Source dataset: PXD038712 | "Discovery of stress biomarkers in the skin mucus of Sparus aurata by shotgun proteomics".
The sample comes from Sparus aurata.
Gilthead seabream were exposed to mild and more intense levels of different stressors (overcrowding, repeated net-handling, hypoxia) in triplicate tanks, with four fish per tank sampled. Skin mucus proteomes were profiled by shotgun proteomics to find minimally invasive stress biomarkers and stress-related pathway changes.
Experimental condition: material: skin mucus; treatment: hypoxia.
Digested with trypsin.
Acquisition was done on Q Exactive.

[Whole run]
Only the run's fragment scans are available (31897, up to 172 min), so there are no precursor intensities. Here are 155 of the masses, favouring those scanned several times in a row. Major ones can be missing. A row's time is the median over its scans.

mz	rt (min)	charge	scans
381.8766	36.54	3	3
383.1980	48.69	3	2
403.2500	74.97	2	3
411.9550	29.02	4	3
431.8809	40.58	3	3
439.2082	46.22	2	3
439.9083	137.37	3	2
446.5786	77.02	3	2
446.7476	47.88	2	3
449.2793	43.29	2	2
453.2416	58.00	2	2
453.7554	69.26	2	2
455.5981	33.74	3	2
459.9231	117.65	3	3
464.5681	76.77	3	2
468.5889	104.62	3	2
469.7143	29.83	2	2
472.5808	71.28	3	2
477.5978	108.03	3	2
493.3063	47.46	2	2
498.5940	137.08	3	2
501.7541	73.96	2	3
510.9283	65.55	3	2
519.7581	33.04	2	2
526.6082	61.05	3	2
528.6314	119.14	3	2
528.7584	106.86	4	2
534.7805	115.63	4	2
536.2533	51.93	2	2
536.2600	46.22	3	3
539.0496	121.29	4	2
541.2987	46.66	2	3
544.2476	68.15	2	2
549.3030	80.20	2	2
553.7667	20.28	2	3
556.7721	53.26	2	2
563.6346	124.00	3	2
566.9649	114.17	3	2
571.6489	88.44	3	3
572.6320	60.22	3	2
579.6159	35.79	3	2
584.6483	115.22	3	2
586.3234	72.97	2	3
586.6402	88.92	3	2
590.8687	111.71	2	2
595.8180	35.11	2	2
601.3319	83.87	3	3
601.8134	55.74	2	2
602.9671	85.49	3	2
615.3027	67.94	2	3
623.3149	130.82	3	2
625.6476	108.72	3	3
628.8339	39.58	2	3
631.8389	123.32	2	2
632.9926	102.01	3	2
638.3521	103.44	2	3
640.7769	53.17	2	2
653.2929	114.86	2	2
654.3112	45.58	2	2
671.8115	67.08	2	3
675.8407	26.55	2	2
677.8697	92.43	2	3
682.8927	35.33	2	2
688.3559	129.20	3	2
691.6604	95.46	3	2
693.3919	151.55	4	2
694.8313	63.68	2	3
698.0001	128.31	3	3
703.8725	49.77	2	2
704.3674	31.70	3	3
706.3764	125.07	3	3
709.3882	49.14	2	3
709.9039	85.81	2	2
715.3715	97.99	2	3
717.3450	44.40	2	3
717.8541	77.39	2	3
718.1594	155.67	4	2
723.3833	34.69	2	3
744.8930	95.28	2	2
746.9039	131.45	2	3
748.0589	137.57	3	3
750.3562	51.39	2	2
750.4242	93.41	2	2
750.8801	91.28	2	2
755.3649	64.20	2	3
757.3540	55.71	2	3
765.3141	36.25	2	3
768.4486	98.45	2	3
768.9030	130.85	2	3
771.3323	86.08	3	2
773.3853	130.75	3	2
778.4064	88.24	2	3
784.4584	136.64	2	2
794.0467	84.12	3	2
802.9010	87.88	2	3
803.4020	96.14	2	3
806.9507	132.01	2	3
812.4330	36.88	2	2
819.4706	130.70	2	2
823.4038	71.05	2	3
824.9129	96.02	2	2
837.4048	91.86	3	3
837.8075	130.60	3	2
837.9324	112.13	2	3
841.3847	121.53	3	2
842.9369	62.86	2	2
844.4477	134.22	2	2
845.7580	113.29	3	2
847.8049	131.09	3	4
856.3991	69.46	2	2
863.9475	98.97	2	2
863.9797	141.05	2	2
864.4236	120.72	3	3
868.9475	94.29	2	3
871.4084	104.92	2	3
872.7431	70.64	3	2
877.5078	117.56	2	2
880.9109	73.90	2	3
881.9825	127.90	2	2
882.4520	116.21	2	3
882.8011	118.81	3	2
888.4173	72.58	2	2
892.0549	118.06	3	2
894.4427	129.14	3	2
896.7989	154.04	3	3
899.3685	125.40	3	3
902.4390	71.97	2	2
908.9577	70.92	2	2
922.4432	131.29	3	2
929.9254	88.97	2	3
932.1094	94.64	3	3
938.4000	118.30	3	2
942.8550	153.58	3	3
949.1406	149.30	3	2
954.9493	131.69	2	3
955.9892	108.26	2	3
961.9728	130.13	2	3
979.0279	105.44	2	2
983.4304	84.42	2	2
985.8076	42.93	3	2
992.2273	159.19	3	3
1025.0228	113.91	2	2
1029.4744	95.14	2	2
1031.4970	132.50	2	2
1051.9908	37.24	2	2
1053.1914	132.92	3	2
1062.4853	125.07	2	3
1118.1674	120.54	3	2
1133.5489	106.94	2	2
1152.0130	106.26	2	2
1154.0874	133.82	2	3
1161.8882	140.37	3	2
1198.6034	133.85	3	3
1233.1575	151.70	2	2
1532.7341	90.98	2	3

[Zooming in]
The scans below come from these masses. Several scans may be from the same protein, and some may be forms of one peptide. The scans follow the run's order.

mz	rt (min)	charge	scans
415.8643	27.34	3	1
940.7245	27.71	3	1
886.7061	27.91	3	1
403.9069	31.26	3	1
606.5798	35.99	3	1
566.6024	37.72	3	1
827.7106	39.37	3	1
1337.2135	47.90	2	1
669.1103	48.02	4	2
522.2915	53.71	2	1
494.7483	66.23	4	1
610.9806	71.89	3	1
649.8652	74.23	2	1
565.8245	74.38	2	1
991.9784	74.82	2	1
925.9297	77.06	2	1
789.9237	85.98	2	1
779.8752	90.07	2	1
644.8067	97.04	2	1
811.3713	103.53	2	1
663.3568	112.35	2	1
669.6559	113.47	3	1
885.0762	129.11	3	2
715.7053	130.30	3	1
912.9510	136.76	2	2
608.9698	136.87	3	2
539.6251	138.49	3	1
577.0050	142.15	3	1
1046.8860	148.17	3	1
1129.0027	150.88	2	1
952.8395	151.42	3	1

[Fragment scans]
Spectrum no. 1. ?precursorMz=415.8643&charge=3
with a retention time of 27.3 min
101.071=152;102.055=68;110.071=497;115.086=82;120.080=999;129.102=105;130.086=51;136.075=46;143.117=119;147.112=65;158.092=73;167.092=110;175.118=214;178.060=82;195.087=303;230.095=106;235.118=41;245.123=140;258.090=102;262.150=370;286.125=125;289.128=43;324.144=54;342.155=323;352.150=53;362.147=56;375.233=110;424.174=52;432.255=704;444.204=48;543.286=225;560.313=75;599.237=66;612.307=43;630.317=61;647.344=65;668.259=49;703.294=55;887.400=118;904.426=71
Putative peptide: FGHPC[+57.0215]SQGISR
Est. probability: 0.99
Marked peaks:
101.071=152 Q immonium;102.055=68 ?;110.071=497 H immonium;115.086=82 ?;120.080=999 F immonium;129.102=105 ?;130.086=51 ?;136.075=46 ?;143.117=119 ?;147.112=65 ?;158.092=73 y1-NH3;167.092=110 int. GH-CO;175.118=214 y1;178.060=82 ?;195.087=303 int. GH;230.095=106 int. PC[+57.0215]-CO;235.118=41 int. HP;245.123=140 y2-NH3;258.090=102 int. PC[+57.0215];262.150=370 y2;286.125=125 ?;289.128=43 ?;324.144=54 b3-H2O;342.155=323 b3;352.150=53 ?;362.147=56 ?;375.233=110 y3;424.174=52 ?;432.255=704 y4;444.204=48 y8-NH3^2;543.286=225 y5-NH3;560.313=75 y5;599.237=66 b5;612.307=43 ?;630.317=61 y6-NH3;647.344=65 y6;668.259=49 b6-H2O;703.294=55 ?;887.400=118 y8-NH3;904.426=71 y8

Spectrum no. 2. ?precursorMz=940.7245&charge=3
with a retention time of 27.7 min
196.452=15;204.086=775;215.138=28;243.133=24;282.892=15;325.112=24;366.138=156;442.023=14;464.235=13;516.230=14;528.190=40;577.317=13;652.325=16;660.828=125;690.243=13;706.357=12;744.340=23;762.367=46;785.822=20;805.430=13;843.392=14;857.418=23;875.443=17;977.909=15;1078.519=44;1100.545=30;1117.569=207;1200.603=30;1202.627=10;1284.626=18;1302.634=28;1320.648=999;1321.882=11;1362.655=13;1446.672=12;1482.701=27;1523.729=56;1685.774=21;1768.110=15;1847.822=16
Putative peptide: LEGSEVELN[+1702.5813]K
Est. probability: 0.90
Marked peaks:
196.452=15 ?;204.086=775 ox HexNAc;215.138=28 a2;243.133=24 b2;282.892=15 ?;325.112=24 ?;366.138=156 ox HexHexNAc;442.023=14 ?;464.235=13 ?;516.230=14 b5;528.190=40 ox Hex2HexNAc;577.317=13 ?;652.325=16 ?;660.828=125 Y1^2;690.243=13 ?;706.357=12 ?;744.340=23 b7;762.367=46 Y2^2;785.822=20 ?;805.430=13 ?;843.392=14 Y3^2;857.418=23 b8;875.443=17 y8;977.909=15 ?;1078.519=44 ?;1100.545=30 ?;1117.569=207 Y0;1200.603=30 ?;1202.627=10 ?;1284.626=18 ?;1302.634=28 ?;1320.648=999 Y1;1321.882=11 ?;1362.655=13 ?;1446.672=12 ?;1482.701=27 ?;1523.729=56 Y2;1685.774=21 Y3;1768.110=15 ?;1847.822=16 Y4

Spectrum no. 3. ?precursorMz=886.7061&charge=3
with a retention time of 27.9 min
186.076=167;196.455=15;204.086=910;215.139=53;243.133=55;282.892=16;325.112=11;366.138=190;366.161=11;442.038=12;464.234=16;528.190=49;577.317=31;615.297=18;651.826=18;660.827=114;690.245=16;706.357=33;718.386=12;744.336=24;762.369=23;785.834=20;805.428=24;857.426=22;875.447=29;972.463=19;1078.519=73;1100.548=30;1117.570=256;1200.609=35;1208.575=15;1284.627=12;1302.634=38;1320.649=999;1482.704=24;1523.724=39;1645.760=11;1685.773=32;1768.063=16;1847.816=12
Putative peptide: LEGSEVELN[+1540.5285]K
Est. probability: 0.90
Marked peaks:
186.076=167 ox HexNAc-H2O;196.455=15 ?;204.086=910 ox HexNAc;215.139=53 a2;243.133=55 b2;282.892=16 ?;325.112=11 ?;366.138=190 ox HexHexNAc;366.161=11 ?;442.038=12 ?;464.234=16 ?;528.190=49 ox Hex2HexNAc;577.317=31 ?;615.297=18 b6;651.826=18 ?;660.827=114 Y1^2;690.245=16 ?;706.357=33 ?;718.386=12 ?;744.336=24 b7;762.369=23 Y2^2;785.834=20 ?;805.428=24 ?;857.426=22 b8;875.447=29 y8;972.463=19 ?;1078.519=73 ?;1100.548=30 ?;1117.570=256 Y0;1200.609=35 ?;1208.575=15 ?;1284.627=12 ?;1302.634=38 ?;1320.649=999 Y1;1482.704=24 ?;1523.724=39 Y2;1645.760=11 ?;1685.773=32 Y3;1768.063=16 ?;1847.816=12 Y4

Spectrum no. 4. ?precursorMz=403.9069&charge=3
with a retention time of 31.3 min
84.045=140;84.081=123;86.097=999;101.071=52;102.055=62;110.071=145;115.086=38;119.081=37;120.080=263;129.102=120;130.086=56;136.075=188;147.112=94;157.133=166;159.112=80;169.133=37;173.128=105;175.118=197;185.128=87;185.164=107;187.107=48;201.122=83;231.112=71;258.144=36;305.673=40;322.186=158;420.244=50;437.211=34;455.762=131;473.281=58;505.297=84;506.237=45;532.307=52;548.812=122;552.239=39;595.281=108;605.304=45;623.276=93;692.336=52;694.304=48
Putative peptide: ISVAISNPPRR
Est. probability: 0.99
Marked peaks:
84.045=140 ?;84.081=123 ?;86.097=999 L/I immonium;101.071=52 ?;102.055=62 ?;110.071=145 ?;115.086=38 ?;119.081=37 ?;120.080=263 ?;129.102=120 ?;130.086=56 ?;136.075=188 ?;147.112=94 ?;157.133=166 ?;159.112=80 ?;169.133=37 ?;173.128=105 a2;175.118=197 y1;185.128=87 ?;185.164=107 ?;187.107=48 ?;201.122=83 b2;231.112=71 ?;258.144=36 int. SVA;305.673=40 ?;322.186=158 ?;420.244=50 y7^2;437.211=34 ?;455.762=131 y8^2;473.281=58 ?;505.297=84 y9^2;506.237=45 ?;532.307=52 ?;548.812=122 y10^2;552.239=39 ?;595.281=108 ?;605.304=45 ?;623.276=93 ?;692.336=52 ?;694.304=48 ?

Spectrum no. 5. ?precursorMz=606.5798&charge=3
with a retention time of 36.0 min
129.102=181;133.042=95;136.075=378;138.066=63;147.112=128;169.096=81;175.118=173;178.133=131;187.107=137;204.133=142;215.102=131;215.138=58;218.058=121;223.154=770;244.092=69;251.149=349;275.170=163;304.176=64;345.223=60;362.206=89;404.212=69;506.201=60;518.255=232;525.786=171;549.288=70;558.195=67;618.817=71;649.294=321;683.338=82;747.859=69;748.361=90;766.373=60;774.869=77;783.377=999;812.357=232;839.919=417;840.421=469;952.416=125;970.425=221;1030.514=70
Putative peptide: VDGC[+57.0215]GC[+57.0215]AQGTYMNEAGK
Est. probability: 0.99
Marked peaks:
129.102=181 y1-H2O;133.042=95 C(cam) immonium;136.075=378 Y immonium;138.066=63 ?;147.112=128 y1;169.096=81 ?;175.118=173 ?;178.133=131 ?;187.107=137 a2;204.133=142 y2;215.102=131 b2;215.138=58 ?;218.058=121 ?;223.154=770 ?;244.092=69 ?;251.149=349 ?;275.170=163 y3;304.176=64 ?;345.223=60 ?;362.206=89 ?;404.212=69 y4;506.201=60 ?;518.255=232 y5;525.786=171 ?;549.288=70 ?;558.195=67 ?;618.817=71 ?;649.294=321 y6;683.338=82 ?;747.859=69 ?;748.361=90 ?;766.373=60 ?;774.869=77 ?;783.377=999 ?;812.357=232 y7;839.919=417 ?;840.421=469 ?;952.416=125 y9-H2O;970.425=221 y9;1030.514=70 ?

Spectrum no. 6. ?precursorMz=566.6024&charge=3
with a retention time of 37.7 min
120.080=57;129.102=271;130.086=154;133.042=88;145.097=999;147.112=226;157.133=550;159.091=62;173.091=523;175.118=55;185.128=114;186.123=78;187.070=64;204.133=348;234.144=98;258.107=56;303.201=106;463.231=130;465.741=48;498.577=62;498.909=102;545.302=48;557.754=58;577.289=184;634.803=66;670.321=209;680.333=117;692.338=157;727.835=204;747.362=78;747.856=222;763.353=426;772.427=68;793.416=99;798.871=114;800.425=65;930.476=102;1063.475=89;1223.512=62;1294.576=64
Putative peptide: TAADADGNRYSIC[+57.0215]VGK
Est. probability: 0.99
Marked peaks:
120.080=57 ?;129.102=271 y1-H2O;130.086=154 y1-NH3;133.042=88 C(cam) immonium;145.097=999 a2;147.112=226 y1;157.133=550 ?;159.091=62 ?;173.091=523 b2;175.118=55 ?;185.128=114 ?;186.123=78 y2-H2O;187.070=64 int. AD;204.133=348 y2;234.144=98 ?;258.107=56 int. AAD;303.201=106 y3;463.231=130 y4;465.741=48 ?;498.577=62 ?;498.909=102 ?;545.302=48 ?;557.754=58 ?;577.289=184 y10^2;634.803=66 y11^2;670.321=209 y12^2;680.333=117 ?;692.338=157 ?;727.835=204 y13^2;747.362=78 ?;747.856=222 ?;763.353=426 y14^2;772.427=68 ?;793.416=99 ?;798.871=114 y15^2;800.425=65 ?;930.476=102 ?;1063.475=89 ?;1223.512=62 ?;1294.576=64 ?

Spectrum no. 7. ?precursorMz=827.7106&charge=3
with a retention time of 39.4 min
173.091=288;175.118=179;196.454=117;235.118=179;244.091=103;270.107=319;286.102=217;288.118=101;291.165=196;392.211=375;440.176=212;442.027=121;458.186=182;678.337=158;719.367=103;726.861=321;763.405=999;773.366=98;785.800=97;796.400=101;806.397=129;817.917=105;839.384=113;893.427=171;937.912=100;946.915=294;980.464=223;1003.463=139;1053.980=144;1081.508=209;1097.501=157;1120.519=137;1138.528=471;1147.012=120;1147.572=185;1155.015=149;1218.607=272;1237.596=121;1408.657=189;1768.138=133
Putative peptide: ATDSTITDMHGNVGTSSSNNVTGSK
Est. probability: 0.99
Marked peaks:
173.091=288 b2;175.118=179 ?;196.454=117 ?;235.118=179 ?;244.091=103 ?;270.107=319 b3-H2O;286.102=217 ?;288.118=101 b3;291.165=196 y3;392.211=375 y4;440.176=212 ?;442.027=121 ?;458.186=182 b5-H2O;678.337=158 ?;719.367=103 y7;726.861=321 ?;763.405=999 ?;773.366=98 y16^2;785.800=97 ?;796.400=101 ?;806.397=129 y8;817.917=105 ?;839.384=113 ?;893.427=171 y9;937.912=100 y19-H2O^2;946.915=294 y19^2;980.464=223 y10;1003.463=139 y20^2;1053.980=144 y21^2;1081.508=209 y11;1097.501=157 y22^2;1120.519=137 y12-H2O;1138.528=471 y12;1147.012=120 ?;1147.572=185 ?;1155.015=149 y23^2;1218.607=272 ?;1237.596=121 y13;1408.657=189 y15;1768.138=133 ?

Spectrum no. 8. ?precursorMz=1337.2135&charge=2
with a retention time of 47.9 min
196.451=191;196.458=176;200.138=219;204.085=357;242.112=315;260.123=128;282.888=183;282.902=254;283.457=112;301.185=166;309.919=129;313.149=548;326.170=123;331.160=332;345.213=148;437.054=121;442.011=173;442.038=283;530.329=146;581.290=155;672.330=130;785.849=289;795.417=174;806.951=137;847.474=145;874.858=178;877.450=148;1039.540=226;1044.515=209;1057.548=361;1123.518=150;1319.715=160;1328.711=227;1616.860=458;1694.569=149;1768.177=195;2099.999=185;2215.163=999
Putative peptide: GTTAKPVETTAPEATTLTVETTKPTK
Est. probability: 0.60
Marked peaks:
196.451=191 ?;196.458=176 ?;200.138=219 int. AK;204.085=357 ?;242.112=315 b3-H2O;260.123=128 b3;282.888=183 ?;282.902=254 ?;283.457=112 ?;301.185=166 int. TAK;309.919=129 ?;313.149=548 b4-H2O;326.170=123 int. PVE;331.160=332 b4;345.213=148 y3;437.054=121 ?;442.011=173 ?;442.038=283 ?;530.329=146 ?;581.290=155 ?;672.330=130 ?;785.849=289 ?;795.417=174 ?;806.951=137 ?;847.474=145 ?;874.858=178 ?;877.450=148 b18-NH3^2;1039.540=226 b11-H2O;1044.515=209 ?;1057.548=361 b11;1123.518=150 ?;1319.715=160 ?;1328.711=227 ?;1616.860=458 y15;1694.569=149 ?;1768.177=195 ?;2099.999=185 ?;2215.163=999 y21

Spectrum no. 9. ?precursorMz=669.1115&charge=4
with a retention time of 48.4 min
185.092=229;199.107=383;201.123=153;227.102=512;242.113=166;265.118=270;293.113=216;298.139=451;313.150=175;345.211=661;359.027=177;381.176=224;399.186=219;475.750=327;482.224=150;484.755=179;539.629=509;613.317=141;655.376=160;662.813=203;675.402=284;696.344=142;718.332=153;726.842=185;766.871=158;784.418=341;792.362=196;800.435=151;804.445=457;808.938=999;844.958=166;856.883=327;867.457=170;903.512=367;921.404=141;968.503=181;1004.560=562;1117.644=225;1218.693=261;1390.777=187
Putative peptide: GTTAKPVETTAPEATTLTVETTKPTK
Est. probability: 0.90
Marked peaks:
185.092=229 ?;199.107=383 int. PT;201.123=153 int. TV;227.102=512 int. PE;242.113=166 b3-H2O;265.118=270 ?;293.113=216 ?;298.139=451 int. APE;313.150=175 b4-H2O;345.211=661 y3;359.027=177 ?;381.176=224 ?;399.186=219 int. TAPE;475.750=327 ?;482.224=150 ?;484.755=179 b10-H2O^2;539.629=509 y15^3;613.317=141 int. PEATTL;655.376=160 b7;662.813=203 ?;675.402=284 y6;696.344=142 ?;718.332=153 ?;726.842=185 ?;766.871=158 ?;784.418=341 b8;792.362=196 ?;800.435=151 ?;804.445=457 y7;808.938=999 y15^2;844.958=166 ?;856.883=327 ?;867.457=170 b9-H2O;903.512=367 y8;921.404=141 ?;968.503=181 b10-H2O;1004.560=562 y9;1117.644=225 y10;1218.693=261 y11;1390.777=187 y13

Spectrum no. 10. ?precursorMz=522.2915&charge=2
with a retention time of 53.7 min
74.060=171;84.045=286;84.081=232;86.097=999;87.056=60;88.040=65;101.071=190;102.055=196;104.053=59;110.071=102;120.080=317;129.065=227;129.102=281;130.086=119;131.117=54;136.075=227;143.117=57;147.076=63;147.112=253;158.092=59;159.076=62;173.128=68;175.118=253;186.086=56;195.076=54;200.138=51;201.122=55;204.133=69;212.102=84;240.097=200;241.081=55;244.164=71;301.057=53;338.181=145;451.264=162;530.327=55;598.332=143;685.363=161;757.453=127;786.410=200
Putative peptide: TGQGAVELLR
Est. probability: 0.90
Marked peaks:
74.060=171 a1;84.045=286 E-H2O immonium;84.081=232 ?;86.097=999 L/I immonium;87.056=60 ?;88.040=65 ?;101.071=190 Q immonium;102.055=196 E immonium;104.053=59 ?;110.071=102 ?;120.080=317 ?;129.065=227 ?;129.102=281 ?;130.086=119 ?;131.117=54 ?;136.075=227 ?;143.117=57 ?;147.076=63 ?;147.112=253 ?;158.092=59 y1-NH3;159.076=62 b2;173.128=68 ?;175.118=253 y1;186.086=56 ?;195.076=54 ?;200.138=51 ?;201.122=55 ?;204.133=69 ?;212.102=84 ?;240.097=200 ?;241.081=55 ?;244.164=71 ?;301.057=53 ?;338.181=145 ?;451.264=162 ?;530.327=55 y4;598.332=143 ?;685.363=161 ?;757.453=127 y7;786.410=200 ?
Probable second peptide in the scan: EQTSFLYR (2+), giving 338.181: y2, 451.264: y3, 598.332: y4, 685.363: y5, 786.410: y6

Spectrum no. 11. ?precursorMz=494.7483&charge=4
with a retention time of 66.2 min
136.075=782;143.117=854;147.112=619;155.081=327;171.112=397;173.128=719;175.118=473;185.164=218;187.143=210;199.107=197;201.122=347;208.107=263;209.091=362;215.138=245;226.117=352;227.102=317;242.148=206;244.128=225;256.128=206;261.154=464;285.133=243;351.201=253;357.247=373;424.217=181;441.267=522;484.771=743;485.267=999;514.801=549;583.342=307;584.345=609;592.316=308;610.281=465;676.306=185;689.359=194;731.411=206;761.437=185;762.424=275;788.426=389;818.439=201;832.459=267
Putative peptide: IQFHNVKPEC[+57.0215]LDAYNK
Est. probability: 0.90
Marked peaks:
136.075=782 Y immonium;143.117=854 ?;147.112=619 y1;155.081=327 ?;171.112=397 ?;173.128=719 ?;175.118=473 ?;185.164=218 ?;187.143=210 ?;199.107=197 ?;201.122=347 ?;208.107=263 ?;209.091=362 ?;215.138=245 ?;226.117=352 ?;227.102=317 ?;242.148=206 b2;244.128=225 y2-NH3;256.128=206 ?;261.154=464 y2;285.133=243 ?;351.201=253 ?;357.247=373 ?;424.217=181 y3;441.267=522 ?;484.771=743 ?;485.267=999 ?;514.801=549 ?;583.342=307 ?;584.345=609 ?;592.316=308 ?;610.281=465 y5;676.306=185 ?;689.359=194 ?;731.411=206 ?;761.437=185 ?;762.424=275 ?;788.426=389 ?;818.439=201 ?;832.459=267 ?

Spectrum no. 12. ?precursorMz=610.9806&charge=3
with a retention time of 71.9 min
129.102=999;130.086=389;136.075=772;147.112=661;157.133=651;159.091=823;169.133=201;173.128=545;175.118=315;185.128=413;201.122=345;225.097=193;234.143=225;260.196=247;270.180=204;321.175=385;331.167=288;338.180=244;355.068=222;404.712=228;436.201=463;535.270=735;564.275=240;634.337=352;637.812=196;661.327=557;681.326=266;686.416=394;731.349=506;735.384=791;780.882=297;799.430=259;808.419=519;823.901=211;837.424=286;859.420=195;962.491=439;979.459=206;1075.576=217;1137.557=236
Putative peptide: LAWVSHDSTVTVVDSSK
Est. probability: 0.99
Marked peaks:
129.102=999 y1-H2O;130.086=389 y1-NH3;136.075=772 ?;147.112=661 y1;157.133=651 a2;159.091=823 W immonium;169.133=201 ?;173.128=545 int. TV-CO;175.118=315 ?;185.128=413 b2;201.122=345 int. TV;225.097=193 int. SH;234.143=225 y2;260.196=247 ?;270.180=204 ?;321.175=385 y3;331.167=288 ?;338.180=244 ?;355.068=222 ?;404.712=228 ?;436.201=463 y4;535.270=735 y5;564.275=240 ?;634.337=352 y6;637.812=196 y12^2;661.327=557 ?;681.326=266 y13^2;686.416=394 ?;731.349=506 ?;735.384=791 y7;780.882=297 ?;799.430=259 ?;808.419=519 ?;823.901=211 y15^2;837.424=286 ?;859.420=195 y16^2;962.491=439 ?;979.459=206 b9-H2O;1075.576=217 ?;1137.557=236 y11

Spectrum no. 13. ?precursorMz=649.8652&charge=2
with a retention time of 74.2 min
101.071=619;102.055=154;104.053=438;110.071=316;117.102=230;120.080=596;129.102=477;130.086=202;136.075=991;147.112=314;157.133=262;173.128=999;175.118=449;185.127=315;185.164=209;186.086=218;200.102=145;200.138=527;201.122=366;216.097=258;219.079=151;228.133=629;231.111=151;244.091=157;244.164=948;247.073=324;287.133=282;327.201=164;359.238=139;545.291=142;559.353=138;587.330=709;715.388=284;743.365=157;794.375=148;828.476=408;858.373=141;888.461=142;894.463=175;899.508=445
Putative peptide: LASQALQPMALR
Est. probability: 0.99
Marked peaks:
101.071=619 Q immonium;102.055=154 ?;104.053=438 M immonium;110.071=316 ?;117.102=230 ?;120.080=596 ?;129.102=477 ?;130.086=202 ?;136.075=991 ?;147.112=314 ?;157.133=262 a2;173.128=999 ?;175.118=449 y1;185.127=315 b2;185.164=209 ?;186.086=218 ?;200.102=145 ?;200.138=527 ?;201.122=366 ?;216.097=258 ?;219.079=151 ?;228.133=629 ?;231.111=151 ?;244.091=157 ?;244.164=948 a3;247.073=324 ?;287.133=282 int. ASQ;327.201=164 ?;359.238=139 y3;545.291=142 ?;559.353=138 ?;587.330=709 y5;715.388=284 y6;743.365=157 ?;794.375=148 ?;828.476=408 y7;858.373=141 ?;888.461=142 ?;894.463=175 ?;899.508=445 y8

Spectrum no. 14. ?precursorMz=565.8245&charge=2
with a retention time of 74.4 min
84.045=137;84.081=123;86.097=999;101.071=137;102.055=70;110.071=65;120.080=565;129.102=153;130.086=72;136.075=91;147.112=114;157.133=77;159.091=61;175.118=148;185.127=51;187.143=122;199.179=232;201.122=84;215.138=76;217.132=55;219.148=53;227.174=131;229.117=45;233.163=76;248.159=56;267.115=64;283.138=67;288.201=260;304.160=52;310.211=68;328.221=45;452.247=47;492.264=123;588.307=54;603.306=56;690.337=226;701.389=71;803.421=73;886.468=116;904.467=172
Putative peptide: LLTISAVEER
Est. probability: 0.99
Marked peaks:
84.045=137 E-H2O immonium;84.081=123 ?;86.097=999 L/I immonium;101.071=137 ?;102.055=70 E immonium;110.071=65 ?;120.080=565 ?;129.102=153 ?;130.086=72 ?;136.075=91 ?;147.112=114 ?;157.133=77 ?;159.091=61 ?;175.118=148 y1;185.127=51 ?;187.143=122 int. LT-CO;199.179=232 a2;201.122=84 int. IS;215.138=76 int. LT;217.132=55 ?;219.148=53 ?;227.174=131 b2;229.117=45 int. VE;233.163=76 ?;248.159=56 ?;267.115=64 ?;283.138=67 ?;288.201=260 ?;304.160=52 y2;310.211=68 b3-H2O;328.221=45 b3;452.247=47 ?;492.264=123 ?;588.307=54 ?;603.306=56 y5;690.337=226 y6;701.389=71 ?;803.421=73 y7;886.468=116 ?;904.467=172 y8

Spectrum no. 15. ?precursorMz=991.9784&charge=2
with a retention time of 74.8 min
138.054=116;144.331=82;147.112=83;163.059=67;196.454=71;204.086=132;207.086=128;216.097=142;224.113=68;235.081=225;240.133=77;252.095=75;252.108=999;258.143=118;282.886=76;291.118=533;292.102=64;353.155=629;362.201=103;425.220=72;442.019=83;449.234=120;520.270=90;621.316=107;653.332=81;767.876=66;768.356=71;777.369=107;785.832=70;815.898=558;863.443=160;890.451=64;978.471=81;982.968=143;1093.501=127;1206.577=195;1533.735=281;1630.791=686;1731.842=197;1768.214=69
Putative peptide: HNTPPMVLDDELTASSQK
Est. probability: 0.99
Marked peaks:
138.054=116 ?;144.331=82 ?;147.112=83 y1;163.059=67 ?;196.454=71 ?;204.086=132 ?;207.086=128 ?;216.097=142 int. NT;224.113=68 a2;235.081=225 b2-NH3;240.133=77 ?;252.095=75 ?;252.108=999 b2;258.143=118 y2-NH3;282.886=76 ?;291.118=533 ?;292.102=64 ?;353.155=629 b3;362.201=103 y3;425.220=72 int. PPMV;442.019=83 ?;449.234=120 y4;520.270=90 y5;621.316=107 y6;653.332=81 y12^2;767.876=66 ?;768.356=71 ?;777.369=107 b7;785.832=70 ?;815.898=558 y15^2;863.443=160 y8;890.451=64 b8;978.471=81 y9;982.968=143 p-H2O^2;1093.501=127 y10;1206.577=195 y11;1533.735=281 y14;1630.791=686 y15;1731.842=197 y16;1768.214=69 ?

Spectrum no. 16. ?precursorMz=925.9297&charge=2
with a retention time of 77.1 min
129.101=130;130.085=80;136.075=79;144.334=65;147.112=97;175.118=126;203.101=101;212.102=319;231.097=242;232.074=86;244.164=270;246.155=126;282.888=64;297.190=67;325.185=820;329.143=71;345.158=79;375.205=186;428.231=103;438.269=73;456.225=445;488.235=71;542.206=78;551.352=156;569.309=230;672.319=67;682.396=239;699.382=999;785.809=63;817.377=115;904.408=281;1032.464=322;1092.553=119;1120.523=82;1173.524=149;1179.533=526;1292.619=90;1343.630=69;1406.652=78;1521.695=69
Putative peptide: TEVDNLFQSNEQAEAR
Est. probability: 0.99
Marked peaks:
129.101=130 ?;130.085=80 ?;136.075=79 ?;144.334=65 ?;147.112=97 ?;175.118=126 y1;203.101=101 a2;212.102=319 ?;231.097=242 b2;232.074=86 ?;244.164=270 ?;246.155=126 y2;282.888=64 ?;297.190=67 ?;325.185=820 ?;329.143=71 int. VDN;345.158=79 ?;375.205=186 ?;428.231=103 ?;438.269=73 ?;456.225=445 ?;488.235=71 ?;542.206=78 b5-NH3;551.352=156 ?;569.309=230 ?;672.319=67 b6;682.396=239 ?;699.382=999 ?;785.809=63 ?;817.377=115 y7;904.408=281 y8;1032.464=322 y9;1092.553=119 ?;1120.523=82 ?;1173.524=149 ?;1179.533=526 y10;1292.619=90 y11;1343.630=69 ?;1406.652=78 y12;1521.695=69 y13

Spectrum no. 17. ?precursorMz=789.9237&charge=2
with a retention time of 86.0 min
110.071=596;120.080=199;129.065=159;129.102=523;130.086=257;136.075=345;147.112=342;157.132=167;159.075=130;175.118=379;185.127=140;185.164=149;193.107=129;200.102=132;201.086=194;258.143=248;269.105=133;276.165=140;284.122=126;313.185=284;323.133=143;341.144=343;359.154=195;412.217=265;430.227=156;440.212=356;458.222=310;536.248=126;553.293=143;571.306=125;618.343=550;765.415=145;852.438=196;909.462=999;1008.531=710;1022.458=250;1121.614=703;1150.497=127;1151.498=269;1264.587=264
Putative peptide: EATGVIVGSFPTSSVK
Est. probability: 0.99
Marked peaks:
110.071=596 ?;120.080=199 F immonium;129.065=159 ?;129.102=523 y1-H2O;130.086=257 y1-NH3;136.075=345 ?;147.112=342 y1;157.132=167 ?;159.075=130 int. TG;175.118=379 ?;185.127=140 ?;185.164=149 ?;193.107=129 ?;200.102=132 ?;201.086=194 b2;258.143=248 int. TGV;269.105=133 ?;276.165=140 ?;284.122=126 b3-H2O;313.185=284 ?;323.133=143 ?;341.144=343 b4-H2O;359.154=195 b4;412.217=265 ?;430.227=156 a5;440.212=356 b5-H2O;458.222=310 b5;536.248=126 ?;553.293=143 b6-H2O;571.306=125 b6;618.343=550 y6;765.415=145 y7;852.438=196 y8;909.462=999 y9;1008.531=710 y10;1022.458=250 ?;1121.614=703 y11;1150.497=127 ?;1151.498=269 ?;1264.587=264 ?

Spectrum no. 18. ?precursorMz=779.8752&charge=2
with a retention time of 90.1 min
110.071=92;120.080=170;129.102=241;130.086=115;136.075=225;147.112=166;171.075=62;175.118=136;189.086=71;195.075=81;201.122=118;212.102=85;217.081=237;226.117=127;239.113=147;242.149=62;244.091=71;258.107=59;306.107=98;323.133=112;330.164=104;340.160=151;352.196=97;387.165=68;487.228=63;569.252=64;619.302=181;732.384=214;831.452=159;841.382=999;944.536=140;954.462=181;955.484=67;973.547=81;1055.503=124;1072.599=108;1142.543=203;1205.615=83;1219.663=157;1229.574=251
Putative peptide: TDLSSTLPSMTYSR
Est. probability: 0.99
Marked peaks:
110.071=92 ?;120.080=170 ?;129.102=241 ?;130.086=115 ?;136.075=225 Y immonium;147.112=166 ?;171.075=62 ?;175.118=136 y1;189.086=71 a2;195.075=81 ?;201.122=118 int. LS;212.102=85 ?;217.081=237 b2;226.117=127 ?;239.113=147 ?;242.149=62 ?;244.091=71 ?;258.107=59 ?;306.107=98 ?;323.133=112 ?;330.164=104 b3;340.160=151 ?;352.196=97 ?;387.165=68 ?;487.228=63 ?;569.252=64 ?;619.302=181 ?;732.384=214 ?;831.452=159 ?;841.382=999 y7;944.536=140 ?;954.462=181 y8;955.484=67 ?;973.547=81 ?;1055.503=124 y9;1072.599=108 ?;1142.543=203 y10;1205.615=83 ?;1219.663=157 ?;1229.574=251 y11

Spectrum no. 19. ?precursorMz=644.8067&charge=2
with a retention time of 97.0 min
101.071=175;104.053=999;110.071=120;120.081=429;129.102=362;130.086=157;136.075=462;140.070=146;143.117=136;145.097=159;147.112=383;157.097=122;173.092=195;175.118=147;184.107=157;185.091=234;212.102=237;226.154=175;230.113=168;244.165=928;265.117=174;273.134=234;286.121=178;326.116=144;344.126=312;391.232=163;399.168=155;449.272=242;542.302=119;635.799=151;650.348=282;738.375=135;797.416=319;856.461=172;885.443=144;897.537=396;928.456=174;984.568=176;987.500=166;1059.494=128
Putative peptide: QTMMFSATFPK
Est. probability: 0.99
Marked peaks:
101.071=175 a1;104.053=999 M immonium;110.071=120 ?;120.081=429 F immonium;129.102=362 y1-H2O;130.086=157 y1-NH3;136.075=462 ?;140.070=146 ?;143.117=136 ?;145.097=159 int. AT-CO;147.112=383 y1;157.097=122 ?;173.092=195 int. AT;175.118=147 ?;184.107=157 ?;185.091=234 ?;212.102=237 b2-H2O;226.154=175 y2-H2O;230.113=168 b2;244.165=928 y2;265.117=174 ?;273.134=234 ?;286.121=178 ?;326.116=144 ?;344.126=312 b3-NH3;391.232=163 y3;399.168=155 ?;449.272=242 ?;542.302=119 ?;635.799=151 p-H2O^2;650.348=282 y6;738.375=135 ?;797.416=319 y7;856.461=172 ?;885.443=144 ?;897.537=396 ?;928.456=174 y8;984.568=176 ?;987.500=166 ?;1059.494=128 y9

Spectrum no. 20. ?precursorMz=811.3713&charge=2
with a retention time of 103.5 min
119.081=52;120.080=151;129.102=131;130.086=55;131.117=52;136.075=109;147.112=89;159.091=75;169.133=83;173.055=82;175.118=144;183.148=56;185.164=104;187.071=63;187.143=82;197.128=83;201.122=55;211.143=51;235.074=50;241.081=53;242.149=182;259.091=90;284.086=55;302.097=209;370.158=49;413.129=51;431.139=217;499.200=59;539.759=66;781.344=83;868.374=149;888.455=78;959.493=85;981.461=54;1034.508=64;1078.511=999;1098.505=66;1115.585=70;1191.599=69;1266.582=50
Putative peptide: DGEELPLSFEENSR
Est. probability: 0.99
Marked peaks:
119.081=52 ?;120.080=151 F immonium;129.102=131 ?;130.086=55 ?;131.117=52 ?;136.075=109 ?;147.112=89 ?;159.091=75 ?;169.133=83 ?;173.055=82 b2;175.118=144 y1;183.148=56 int. LP-CO;185.164=104 ?;187.071=63 int. GE;187.143=82 ?;197.128=83 ?;201.122=55 int. LS;211.143=51 int. LP;235.074=50 ?;241.081=53 int. EE-H2O;242.149=182 ?;259.091=90 int. EE;284.086=55 b3-H2O;302.097=209 b3;370.158=49 ?;413.129=51 b4-H2O;431.139=217 b4;499.200=59 ?;539.759=66 y9^2;781.344=83 y6;868.374=149 y7;888.455=78 ?;959.493=85 ?;981.461=54 y8;1034.508=64 ?;1078.511=999 y9;1098.505=66 ?;1115.585=70 ?;1191.599=69 y10;1266.582=50 ?

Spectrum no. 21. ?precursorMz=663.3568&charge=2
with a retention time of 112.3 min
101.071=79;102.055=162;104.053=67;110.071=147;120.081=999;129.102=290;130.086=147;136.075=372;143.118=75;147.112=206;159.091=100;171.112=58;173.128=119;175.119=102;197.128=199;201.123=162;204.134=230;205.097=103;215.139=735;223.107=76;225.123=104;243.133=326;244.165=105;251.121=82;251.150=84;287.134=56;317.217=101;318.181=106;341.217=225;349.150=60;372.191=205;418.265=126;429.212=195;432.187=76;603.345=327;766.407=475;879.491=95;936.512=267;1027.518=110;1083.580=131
Putative peptide: ELFGLYGQTIGK
Est. probability: 0.99
Marked peaks:
101.071=79 Q immonium;102.055=162 a1;104.053=67 ?;110.071=147 ?;120.081=999 F immonium;129.102=290 y1-H2O;130.086=147 y1-NH3;136.075=372 Y immonium;143.118=75 int. GL-CO;147.112=206 y1;159.091=100 ?;171.112=58 int. GL;173.128=119 ?;175.119=102 ?;197.128=199 ?;201.123=162 ?;204.134=230 y2;205.097=103 int. FG;215.139=735 a2;223.107=76 ?;225.123=104 b2-H2O;243.133=326 b2;244.165=105 ?;251.121=82 ?;251.150=84 ?;287.134=56 int. GQT;317.217=101 y3;318.181=106 int. LFG;341.217=225 ?;349.150=60 int. YGQ;372.191=205 b3-H2O;418.265=126 y4;429.212=195 b4-H2O;432.187=76 ?;603.345=327 y6;766.407=475 y7;879.491=95 y8;936.512=267 y9;1027.518=110 ?;1083.580=131 y10

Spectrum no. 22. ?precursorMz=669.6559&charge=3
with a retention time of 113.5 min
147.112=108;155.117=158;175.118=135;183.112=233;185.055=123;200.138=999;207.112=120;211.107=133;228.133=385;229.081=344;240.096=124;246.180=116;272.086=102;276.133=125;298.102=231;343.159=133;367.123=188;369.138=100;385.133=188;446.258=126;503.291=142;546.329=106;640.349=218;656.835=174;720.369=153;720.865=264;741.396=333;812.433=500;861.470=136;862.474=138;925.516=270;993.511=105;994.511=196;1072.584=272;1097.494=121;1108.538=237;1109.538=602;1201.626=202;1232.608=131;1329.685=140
Putative peptide: [+42.0106]-ADSSFQQEFLATHNTLR
Est. probability: 0.99
Marked peaks:
147.112=108 ?;155.117=158 ?;175.118=135 y1;183.112=233 ?;185.055=123 ?;200.138=999 ?;207.112=120 ?;211.107=133 ?;228.133=385 ?;229.081=344 b2;240.096=124 ?;246.180=116 ?;272.086=102 ?;276.133=125 int. FQ;298.102=231 b3-H2O;343.159=133 ?;367.123=188 ?;369.138=100 ?;385.133=188 b4-H2O;446.258=126 ?;503.291=142 y4;546.329=106 ?;640.349=218 y5;656.835=174 y11-NH3^2;720.369=153 y12-H2O^2;720.865=264 y12-NH3^2;741.396=333 y6;812.433=500 y7;861.470=136 ?;862.474=138 ?;925.516=270 y8;993.511=105 ?;994.511=196 ?;1072.584=272 y9;1097.494=121 ?;1108.538=237 ?;1109.538=602 ?;1201.626=202 y10;1232.608=131 ?;1329.685=140 y11

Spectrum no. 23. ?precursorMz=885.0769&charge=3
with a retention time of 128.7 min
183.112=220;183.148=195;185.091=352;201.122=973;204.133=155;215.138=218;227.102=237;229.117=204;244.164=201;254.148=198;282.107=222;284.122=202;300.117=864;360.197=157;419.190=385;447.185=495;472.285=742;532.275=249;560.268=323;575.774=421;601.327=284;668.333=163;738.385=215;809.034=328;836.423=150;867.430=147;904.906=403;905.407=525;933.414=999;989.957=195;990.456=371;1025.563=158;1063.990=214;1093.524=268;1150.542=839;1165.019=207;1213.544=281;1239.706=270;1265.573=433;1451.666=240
Putative peptide: DIPSDFLGPEMSVDGPEEHEPSLR
Est. probability: 0.99
Marked peaks:
183.112=220 ?;183.148=195 ?;185.091=352 int. PS;201.122=973 a2;204.133=155 ?;215.138=218 ?;227.102=237 int. PE;229.117=204 b2;244.164=201 ?;254.148=198 ?;282.107=222 int. PSD-H2O;284.122=202 int. GPE;300.117=864 int. PSD;360.197=157 ?;419.190=385 ?;447.185=495 int. PSDF;472.285=742 y4;532.275=249 ?;560.268=323 int. PSDFL;575.774=421 y10^2;601.327=284 y5;668.333=163 ?;738.385=215 y6;809.034=328 y22^3;836.423=150 ?;867.430=147 y7;904.906=403 y16^2;905.407=525 y16^2 13C;933.414=999 y17^2;989.957=195 y18^2;990.456=371 y18^2 13C;1025.563=158 ?;1063.990=214 ?;1093.524=268 y9;1150.542=839 y10;1165.019=207 ?;1213.544=281 ?;1239.706=270 ?;1265.573=433 y11;1451.666=240 y13

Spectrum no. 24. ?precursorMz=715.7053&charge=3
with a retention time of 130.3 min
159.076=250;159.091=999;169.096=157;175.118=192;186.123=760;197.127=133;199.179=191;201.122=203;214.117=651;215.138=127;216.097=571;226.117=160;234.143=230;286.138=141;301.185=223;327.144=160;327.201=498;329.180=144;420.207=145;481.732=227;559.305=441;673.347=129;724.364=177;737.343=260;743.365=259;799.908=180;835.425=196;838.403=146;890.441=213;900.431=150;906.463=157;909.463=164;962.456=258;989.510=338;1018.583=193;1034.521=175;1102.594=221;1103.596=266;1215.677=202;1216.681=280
Putative peptide: SAGLFALGQFSEHLQPEVSK
Est. probability: 0.90
Marked peaks:
159.076=250 b2;159.091=999 ?;169.096=157 ?;175.118=192 ?;186.123=760 ?;197.127=133 ?;199.179=191 ?;201.122=203 ?;214.117=651 ?;215.138=127 ?;216.097=571 b3;226.117=160 ?;234.143=230 y2;286.138=141 ?;301.185=223 a4;327.144=160 ?;327.201=498 ?;329.180=144 b4;420.207=145 ?;481.732=227 ?;559.305=441 y5;673.347=129 ?;724.364=177 ?;737.343=260 ?;743.365=259 y13^2;799.908=180 y14^2;835.425=196 y15^2;838.403=146 ?;890.441=213 ?;900.431=150 ?;906.463=157 ?;909.463=164 ?;962.456=258 ?;989.510=338 ?;1018.583=193 ?;1034.521=175 ?;1102.594=221 ?;1103.596=266 ?;1215.677=202 ?;1216.681=280 ?

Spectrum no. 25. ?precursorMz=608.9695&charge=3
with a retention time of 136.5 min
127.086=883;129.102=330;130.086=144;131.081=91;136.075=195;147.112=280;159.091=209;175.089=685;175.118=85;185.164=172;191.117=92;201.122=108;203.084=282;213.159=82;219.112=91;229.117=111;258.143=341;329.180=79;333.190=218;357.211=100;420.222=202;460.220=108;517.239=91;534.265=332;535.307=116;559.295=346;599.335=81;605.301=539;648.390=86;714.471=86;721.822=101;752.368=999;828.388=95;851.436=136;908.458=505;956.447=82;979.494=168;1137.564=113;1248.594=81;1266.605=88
Putative peptide: AMSGLVEGTAGVFANSWK
Est. probability: 0.99
Marked peaks:
127.086=883 ?;129.102=330 y1-H2O;130.086=144 y1-NH3;131.081=91 ?;136.075=195 ?;147.112=280 y1;159.091=209 W immonium;175.089=685 a2;175.118=85 ?;185.164=172 int. LV-CO;191.117=92 int. FA-CO;201.122=108 int. VE-CO;203.084=282 b2;213.159=82 int. LV;219.112=91 int. FA;229.117=111 int. VE;258.143=341 int. SGL;329.180=79 int. TAGV;333.190=218 y2;357.211=100 int. SGLV;420.222=202 y3;460.220=108 b5;517.239=91 y4-NH3;534.265=332 y4;535.307=116 ?;559.295=346 ?;599.335=81 ?;605.301=539 y5;648.390=86 ?;714.471=86 ?;721.822=101 ?;752.368=999 y6;828.388=95 b9-H2O;851.436=136 y7;908.458=505 y8;956.447=82 b11-H2O;979.494=168 y9;1137.564=113 y11;1248.594=81 y12-H2O;1266.605=88 y12

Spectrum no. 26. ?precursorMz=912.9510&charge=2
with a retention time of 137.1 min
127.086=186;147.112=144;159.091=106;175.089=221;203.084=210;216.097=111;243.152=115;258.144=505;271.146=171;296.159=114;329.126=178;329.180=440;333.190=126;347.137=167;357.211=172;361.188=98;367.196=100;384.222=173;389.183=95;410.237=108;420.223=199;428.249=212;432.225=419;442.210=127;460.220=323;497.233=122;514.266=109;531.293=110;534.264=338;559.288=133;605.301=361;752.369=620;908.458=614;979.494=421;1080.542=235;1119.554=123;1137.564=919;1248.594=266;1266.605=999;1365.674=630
Same neutral mass as scan 25, in a different charge state. The peaks in common include that scan's y3, y4, y5, y6, y8, y9, y11 and y12.
Putative peptide: AMSGLVEGTAGVFANSWK
Est. probability: 0.99
Marked peaks:
127.086=186 ?;147.112=144 y1;159.091=106 W immonium;175.089=221 a2;203.084=210 b2;216.097=111 ?;243.152=115 ?;258.144=505 int. SGL;271.146=171 ?;296.159=114 ?;329.126=178 b4-H2O;329.180=440 int. TAGV;333.190=126 y2;347.137=167 b4;357.211=172 int. SGLV;361.188=98 ?;367.196=100 ?;384.222=173 ?;389.183=95 int. MSGL;410.237=108 ?;420.223=199 y3;428.249=212 ?;432.225=419 a5;442.210=127 b5-H2O;460.220=323 b5;497.233=122 ?;514.266=109 ?;531.293=110 a6;534.264=338 y4;559.288=133 b6;605.301=361 y5;752.369=620 y6;908.458=614 y8;979.494=421 y9;1080.542=235 y10;1119.554=123 y11-H2O;1137.564=919 y11;1248.594=266 y12-H2O;1266.605=999 y12;1365.674=630 y13

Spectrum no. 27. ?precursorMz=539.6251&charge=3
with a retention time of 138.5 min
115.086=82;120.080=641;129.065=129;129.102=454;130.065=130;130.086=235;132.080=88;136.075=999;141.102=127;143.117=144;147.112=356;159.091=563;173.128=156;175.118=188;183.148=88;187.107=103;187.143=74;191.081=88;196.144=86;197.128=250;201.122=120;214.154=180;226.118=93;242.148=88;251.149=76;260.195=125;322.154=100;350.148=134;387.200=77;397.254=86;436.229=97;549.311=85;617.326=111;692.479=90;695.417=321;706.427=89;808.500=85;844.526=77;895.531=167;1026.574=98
Putative peptide: QIYWMSLGLQHIK
Est. probability: 0.99
Marked peaks:
115.086=82 ?;120.080=641 ?;129.065=129 ?;129.102=454 y1-H2O;130.065=130 ?;130.086=235 y1-NH3;132.080=88 ?;136.075=999 Y immonium;141.102=127 ?;143.117=144 ?;147.112=356 y1;159.091=563 W immonium;173.128=156 int. SL-CO;175.118=188 ?;183.148=88 ?;187.107=103 ?;187.143=74 ?;191.081=88 ?;196.144=86 ?;197.128=250 ?;201.122=120 int. SL;214.154=180 a2;226.118=93 ?;242.148=88 b2;251.149=76 int. HI;260.195=125 y2;322.154=100 int. YW-CO;350.148=134 int. YW;387.200=77 b3-H2O;397.254=86 y3;436.229=97 int. GLQH;549.311=85 ?;617.326=111 ?;692.479=90 ?;695.417=321 y6;706.427=89 ?;808.500=85 y7;844.526=77 ?;895.531=167 y8;1026.574=98 y9

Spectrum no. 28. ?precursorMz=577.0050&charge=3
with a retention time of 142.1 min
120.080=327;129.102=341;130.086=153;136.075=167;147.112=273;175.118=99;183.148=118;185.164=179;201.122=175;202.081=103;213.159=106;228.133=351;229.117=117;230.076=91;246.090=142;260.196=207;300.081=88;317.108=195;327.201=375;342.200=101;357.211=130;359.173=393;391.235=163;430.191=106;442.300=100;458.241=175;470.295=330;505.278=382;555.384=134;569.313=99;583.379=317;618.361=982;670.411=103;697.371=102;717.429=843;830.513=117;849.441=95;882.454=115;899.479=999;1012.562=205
Putative peptide: no peptide assigned

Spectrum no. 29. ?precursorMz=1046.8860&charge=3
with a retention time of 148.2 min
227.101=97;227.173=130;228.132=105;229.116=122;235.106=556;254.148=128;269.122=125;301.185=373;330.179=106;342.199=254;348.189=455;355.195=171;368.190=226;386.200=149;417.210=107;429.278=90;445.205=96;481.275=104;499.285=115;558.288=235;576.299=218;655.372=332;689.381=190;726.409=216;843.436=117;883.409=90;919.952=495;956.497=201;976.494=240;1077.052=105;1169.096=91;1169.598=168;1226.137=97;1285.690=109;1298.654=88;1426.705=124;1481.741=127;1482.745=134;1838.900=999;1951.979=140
Putative peptide: SFLLDLLNATVIPSEVQENVTEAPEKPGK
Est. probability: 0.99
Marked peaks:
227.101=97 int. PE;227.173=130 int. LL;228.132=105 int. LN;229.116=122 int. LD;235.106=556 b2;254.148=128 ?;269.122=125 ?;301.185=373 y3;330.179=106 b3-H2O;342.199=254 int. LLD;348.189=455 b3;355.195=171 y7-NH3^2;368.190=226 ?;386.200=149 int. NATV;417.210=107 ?;429.278=90 y4;445.205=96 ?;481.275=104 ?;499.285=115 ?;558.288=235 b5-H2O;576.299=218 b5;655.372=332 y6;689.381=190 b6;726.409=216 y7;843.436=117 ?;883.409=90 ?;919.952=495 y17^2;956.497=201 y9;976.494=240 y18^2;1077.052=105 ?;1169.096=91 y22^2;1169.598=168 y11;1226.137=97 ?;1285.690=109 ?;1298.654=88 y12;1426.705=124 y13;1481.741=127 ?;1482.745=134 ?;1838.900=999 y17;1951.979=140 y18

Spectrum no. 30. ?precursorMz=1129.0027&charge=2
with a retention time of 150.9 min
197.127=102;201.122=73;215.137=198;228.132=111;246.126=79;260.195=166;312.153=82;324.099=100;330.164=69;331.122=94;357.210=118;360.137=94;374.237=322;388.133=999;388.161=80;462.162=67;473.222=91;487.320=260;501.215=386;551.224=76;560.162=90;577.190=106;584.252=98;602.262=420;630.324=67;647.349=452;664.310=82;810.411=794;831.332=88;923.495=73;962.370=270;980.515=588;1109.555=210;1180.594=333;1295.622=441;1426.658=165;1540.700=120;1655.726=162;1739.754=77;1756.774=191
Putative peptide: C[+39.9949]MLLTDNMDAEGIYC[+57.0215]LNLK
Est. probability: 0.70
Marked peaks:
197.127=102 int. LT-H2O;201.122=73 ?;215.137=198 int. LT;228.132=111 int. LN;246.126=79 ?;260.195=166 y2;312.153=82 int. LTD-H2O;324.099=100 int. YC[+57.0215];330.164=69 int. LTD;331.122=94 int. TDN;357.210=118 y3-NH3;360.137=94 a3;374.237=322 y3;388.133=999 b3;388.161=80 int. C[+57.0215]LN;462.162=67 int. TDNM;473.222=91 a4;487.320=260 y4;501.215=386 b4;551.224=76 int. YC[+57.0215]LN;560.162=90 ?;577.190=106 ?;584.252=98 b5-H2O;602.262=420 b5;630.324=67 y5-NH3;647.349=452 y5;664.310=82 ?;810.411=794 y6;831.332=88 b7;923.495=73 y7;962.370=270 b8;980.515=588 y8;1109.555=210 y9;1180.594=333 y10;1295.622=441 y11;1426.658=165 y12;1540.700=120 y13;1655.726=162 y14;1739.754=77 y15-NH3;1756.774=191 y15

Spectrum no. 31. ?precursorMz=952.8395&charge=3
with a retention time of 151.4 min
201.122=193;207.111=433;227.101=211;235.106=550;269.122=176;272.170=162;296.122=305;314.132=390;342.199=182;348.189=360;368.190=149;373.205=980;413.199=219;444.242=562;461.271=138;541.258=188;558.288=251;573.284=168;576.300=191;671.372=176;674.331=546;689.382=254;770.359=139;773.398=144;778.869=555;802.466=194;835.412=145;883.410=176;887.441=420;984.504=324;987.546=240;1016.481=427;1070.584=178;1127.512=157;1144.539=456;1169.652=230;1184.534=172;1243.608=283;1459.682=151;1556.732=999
Against scan 29, this peptide measures about 282.14 Da lighter. Shared peaks include scan 29's b2, b3, b5 and b6. Shifted by that mass, divided by the ion's charge: that scan's y11 to 887.441 (y8 here), y17 to 1556.732 (y14 here), y17^2 to 778.869 (y14^2 here), y18^2 to 835.412 (y15^2 here).
Putative peptide: SFLLDLLNATVIPSEVQENVTEAPEK
Est. probability: 0.99
Marked peaks:
201.122=193 int. TV;207.111=433 a2;227.101=211 int. PE;235.106=550 b2;269.122=176 ?;272.170=162 ?;296.122=305 int. PSE-H2O;314.132=390 int. PSE;342.199=182 int. LLD;348.189=360 b3;368.190=149 ?;373.205=980 y3;413.199=219 int. PSEV;444.242=562 y4;461.271=138 b4;541.258=188 int. PSEVQ;558.288=251 b5-H2O;573.284=168 y5;576.300=191 b5;671.372=176 b6-H2O;674.331=546 y6;689.382=254 b6;770.359=139 y14-NH3^2;773.398=144 y7;778.869=555 y14^2;802.466=194 b7;835.412=145 y15^2;883.410=176 ?;887.441=420 y8;984.504=324 ?;987.546=240 b9;1016.481=427 y9;1070.584=178 b10-H2O;1127.512=157 y10-NH3;1144.539=456 y10;1169.652=230 b11-H2O;1184.534=172 ?;1243.608=283 y11;1459.682=151 y13;1556.732=999 y14

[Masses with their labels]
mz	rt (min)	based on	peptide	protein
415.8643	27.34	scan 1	FGHPC[+57.0215]SQGISR	VWFD domain-containing protein (A0A671UB16)
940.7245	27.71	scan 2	LEGSEVELN[+1702.5813]K	VWFD domain-containing protein (A0A671UB16)
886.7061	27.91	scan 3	LEGSEVELN[+1540.5285]K	VWFD domain-containing protein (A0A671UB16)
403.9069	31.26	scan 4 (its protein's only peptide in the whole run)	ISVAISNPPRR	SART3 (rests on one peptide)
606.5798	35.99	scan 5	VDGC[+57.0215]GC[+57.0215]AQGTYMNEAGK	VWFD domain-containing protein (A0A671UB16)
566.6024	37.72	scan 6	TAADADGNRYSIC[+57.0215]VGK	Profilin (A0A671WUP5)
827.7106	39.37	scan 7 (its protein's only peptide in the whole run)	ATDSTITDMHGNVGTSSSNNVTGSK	SUPV3L1 (rests on one peptide)
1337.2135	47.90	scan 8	GTTAKPVETTAPEATTLTVETTKPTK (uncertain)	VWFD domain-containing protein (A0A671UB16), if the peptide is right
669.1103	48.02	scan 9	GTTAKPVETTAPEATTLTVETTKPTK	VWFD domain-containing protein (A0A671UB16)
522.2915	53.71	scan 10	TGQGAVELLR	NUP205
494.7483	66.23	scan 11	IQFHNVKPEC[+57.0215]LDAYNK	NIPSNAP2
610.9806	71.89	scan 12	LAWVSHDSTVTVVDSSK	a variant or close relative of ARPC1B
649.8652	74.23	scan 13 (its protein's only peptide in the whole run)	LASQALQPMALR	WDFY3 (rests on one peptide)
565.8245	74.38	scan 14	LLTISAVEER	Neural cell adhesion molecule L1-like protein (A0A671VY04)
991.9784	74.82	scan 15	HNTPPMVLDDELTASSQK	Im:7150988 (A0A671YVP4)
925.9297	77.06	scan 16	TEVDNLFQSNEQAEAR	PDCD11
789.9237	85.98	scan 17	EATGVIVGSFPTSSVK	PDCD11
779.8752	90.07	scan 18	TDLSSTLPSMTYSR	NUP205
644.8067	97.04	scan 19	QTMMFSATFPK	RNA helicase (A0A671TVN7)
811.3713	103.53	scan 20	DGEELPLSFEENSR	Neural cell adhesion molecule L1-like protein (A0A671VY04)
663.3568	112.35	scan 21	ELFGLYGQTIGK	sar1b
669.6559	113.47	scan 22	[+42.0106]-ADSSFQQEFLATHNTLR	Im:7150988 (A0A671YVP4)
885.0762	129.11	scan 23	DIPSDFLGPEMSVDGPEEHEPSLR	rab11fip1a
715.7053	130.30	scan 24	SAGLFALGQFSEHLQPEVSK	IPO4
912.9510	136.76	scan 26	AMSGLVEGTAGVFANSWK	VWFD domain-containing protein (A0A671UB16)
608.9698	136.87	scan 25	AMSGLVEGTAGVFANSWK	VWFD domain-containing protein (A0A671UB16)
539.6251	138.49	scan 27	QIYWMSLGLQHIK	Neural cell adhesion molecule L1-like protein (A0A671VY04)
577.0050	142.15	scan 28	unknown	-
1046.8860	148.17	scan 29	SFLLDLLNATVIPSEVQENVTEAPEKPGK	RNA helicase (A0A671TVN7)
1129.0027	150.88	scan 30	C[+39.9949]MLLTDNMDAEGIYC[+57.0215]LNLK (uncertain)	Profilin (A0A671WUP5), if the peptide is right
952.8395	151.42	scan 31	SFLLDLLNATVIPSEVQENVTEAPEK	RNA helicase (A0A671TVN7)

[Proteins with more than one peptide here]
- Scans 1, 2, 3, 5, 9, 25 and 26: 5 peptides of VWFD domain-containing protein (A0A671UB16). These scans cover residues 94-103, 466-483, 495-505, 619-635 and 1255-1280 of its 1468 residues. Scan 8 may belong here too.
- Scans 10 and 18: 2 peptides of Nucleoporin 205 (NUP205, A0A671U7X7). These scans cover residues 1545-1554 and 1773-1786 of its 1993 residues.
- Scans 14, 20 and 27: 3 peptides of Neural cell adhesion molecule L1-like protein (LOC115585484, A0A671VY04). These scans cover residues 161-173, 299-308 and 559-572 of its 1286 residues.
- Scans 15 and 22: 2 peptides of Im:7150988 (LOC115581205, A0A671YVP4). These scans cover residues 2-18 and 21-38 of its 149 residues.
- Scans 16 and 17: 2 peptides of Protein RRP5 homolog (PDCD11, A0A671UAU2). These scans cover residues 29-44 and 1047-1062 of its 1811 residues.
- Scans 19, 29 and 31: 3 peptides of RNA helicase (LOC115587515, A0A671TVN7). These scans cover residues 440-450 and 492-520 of its 738 residues.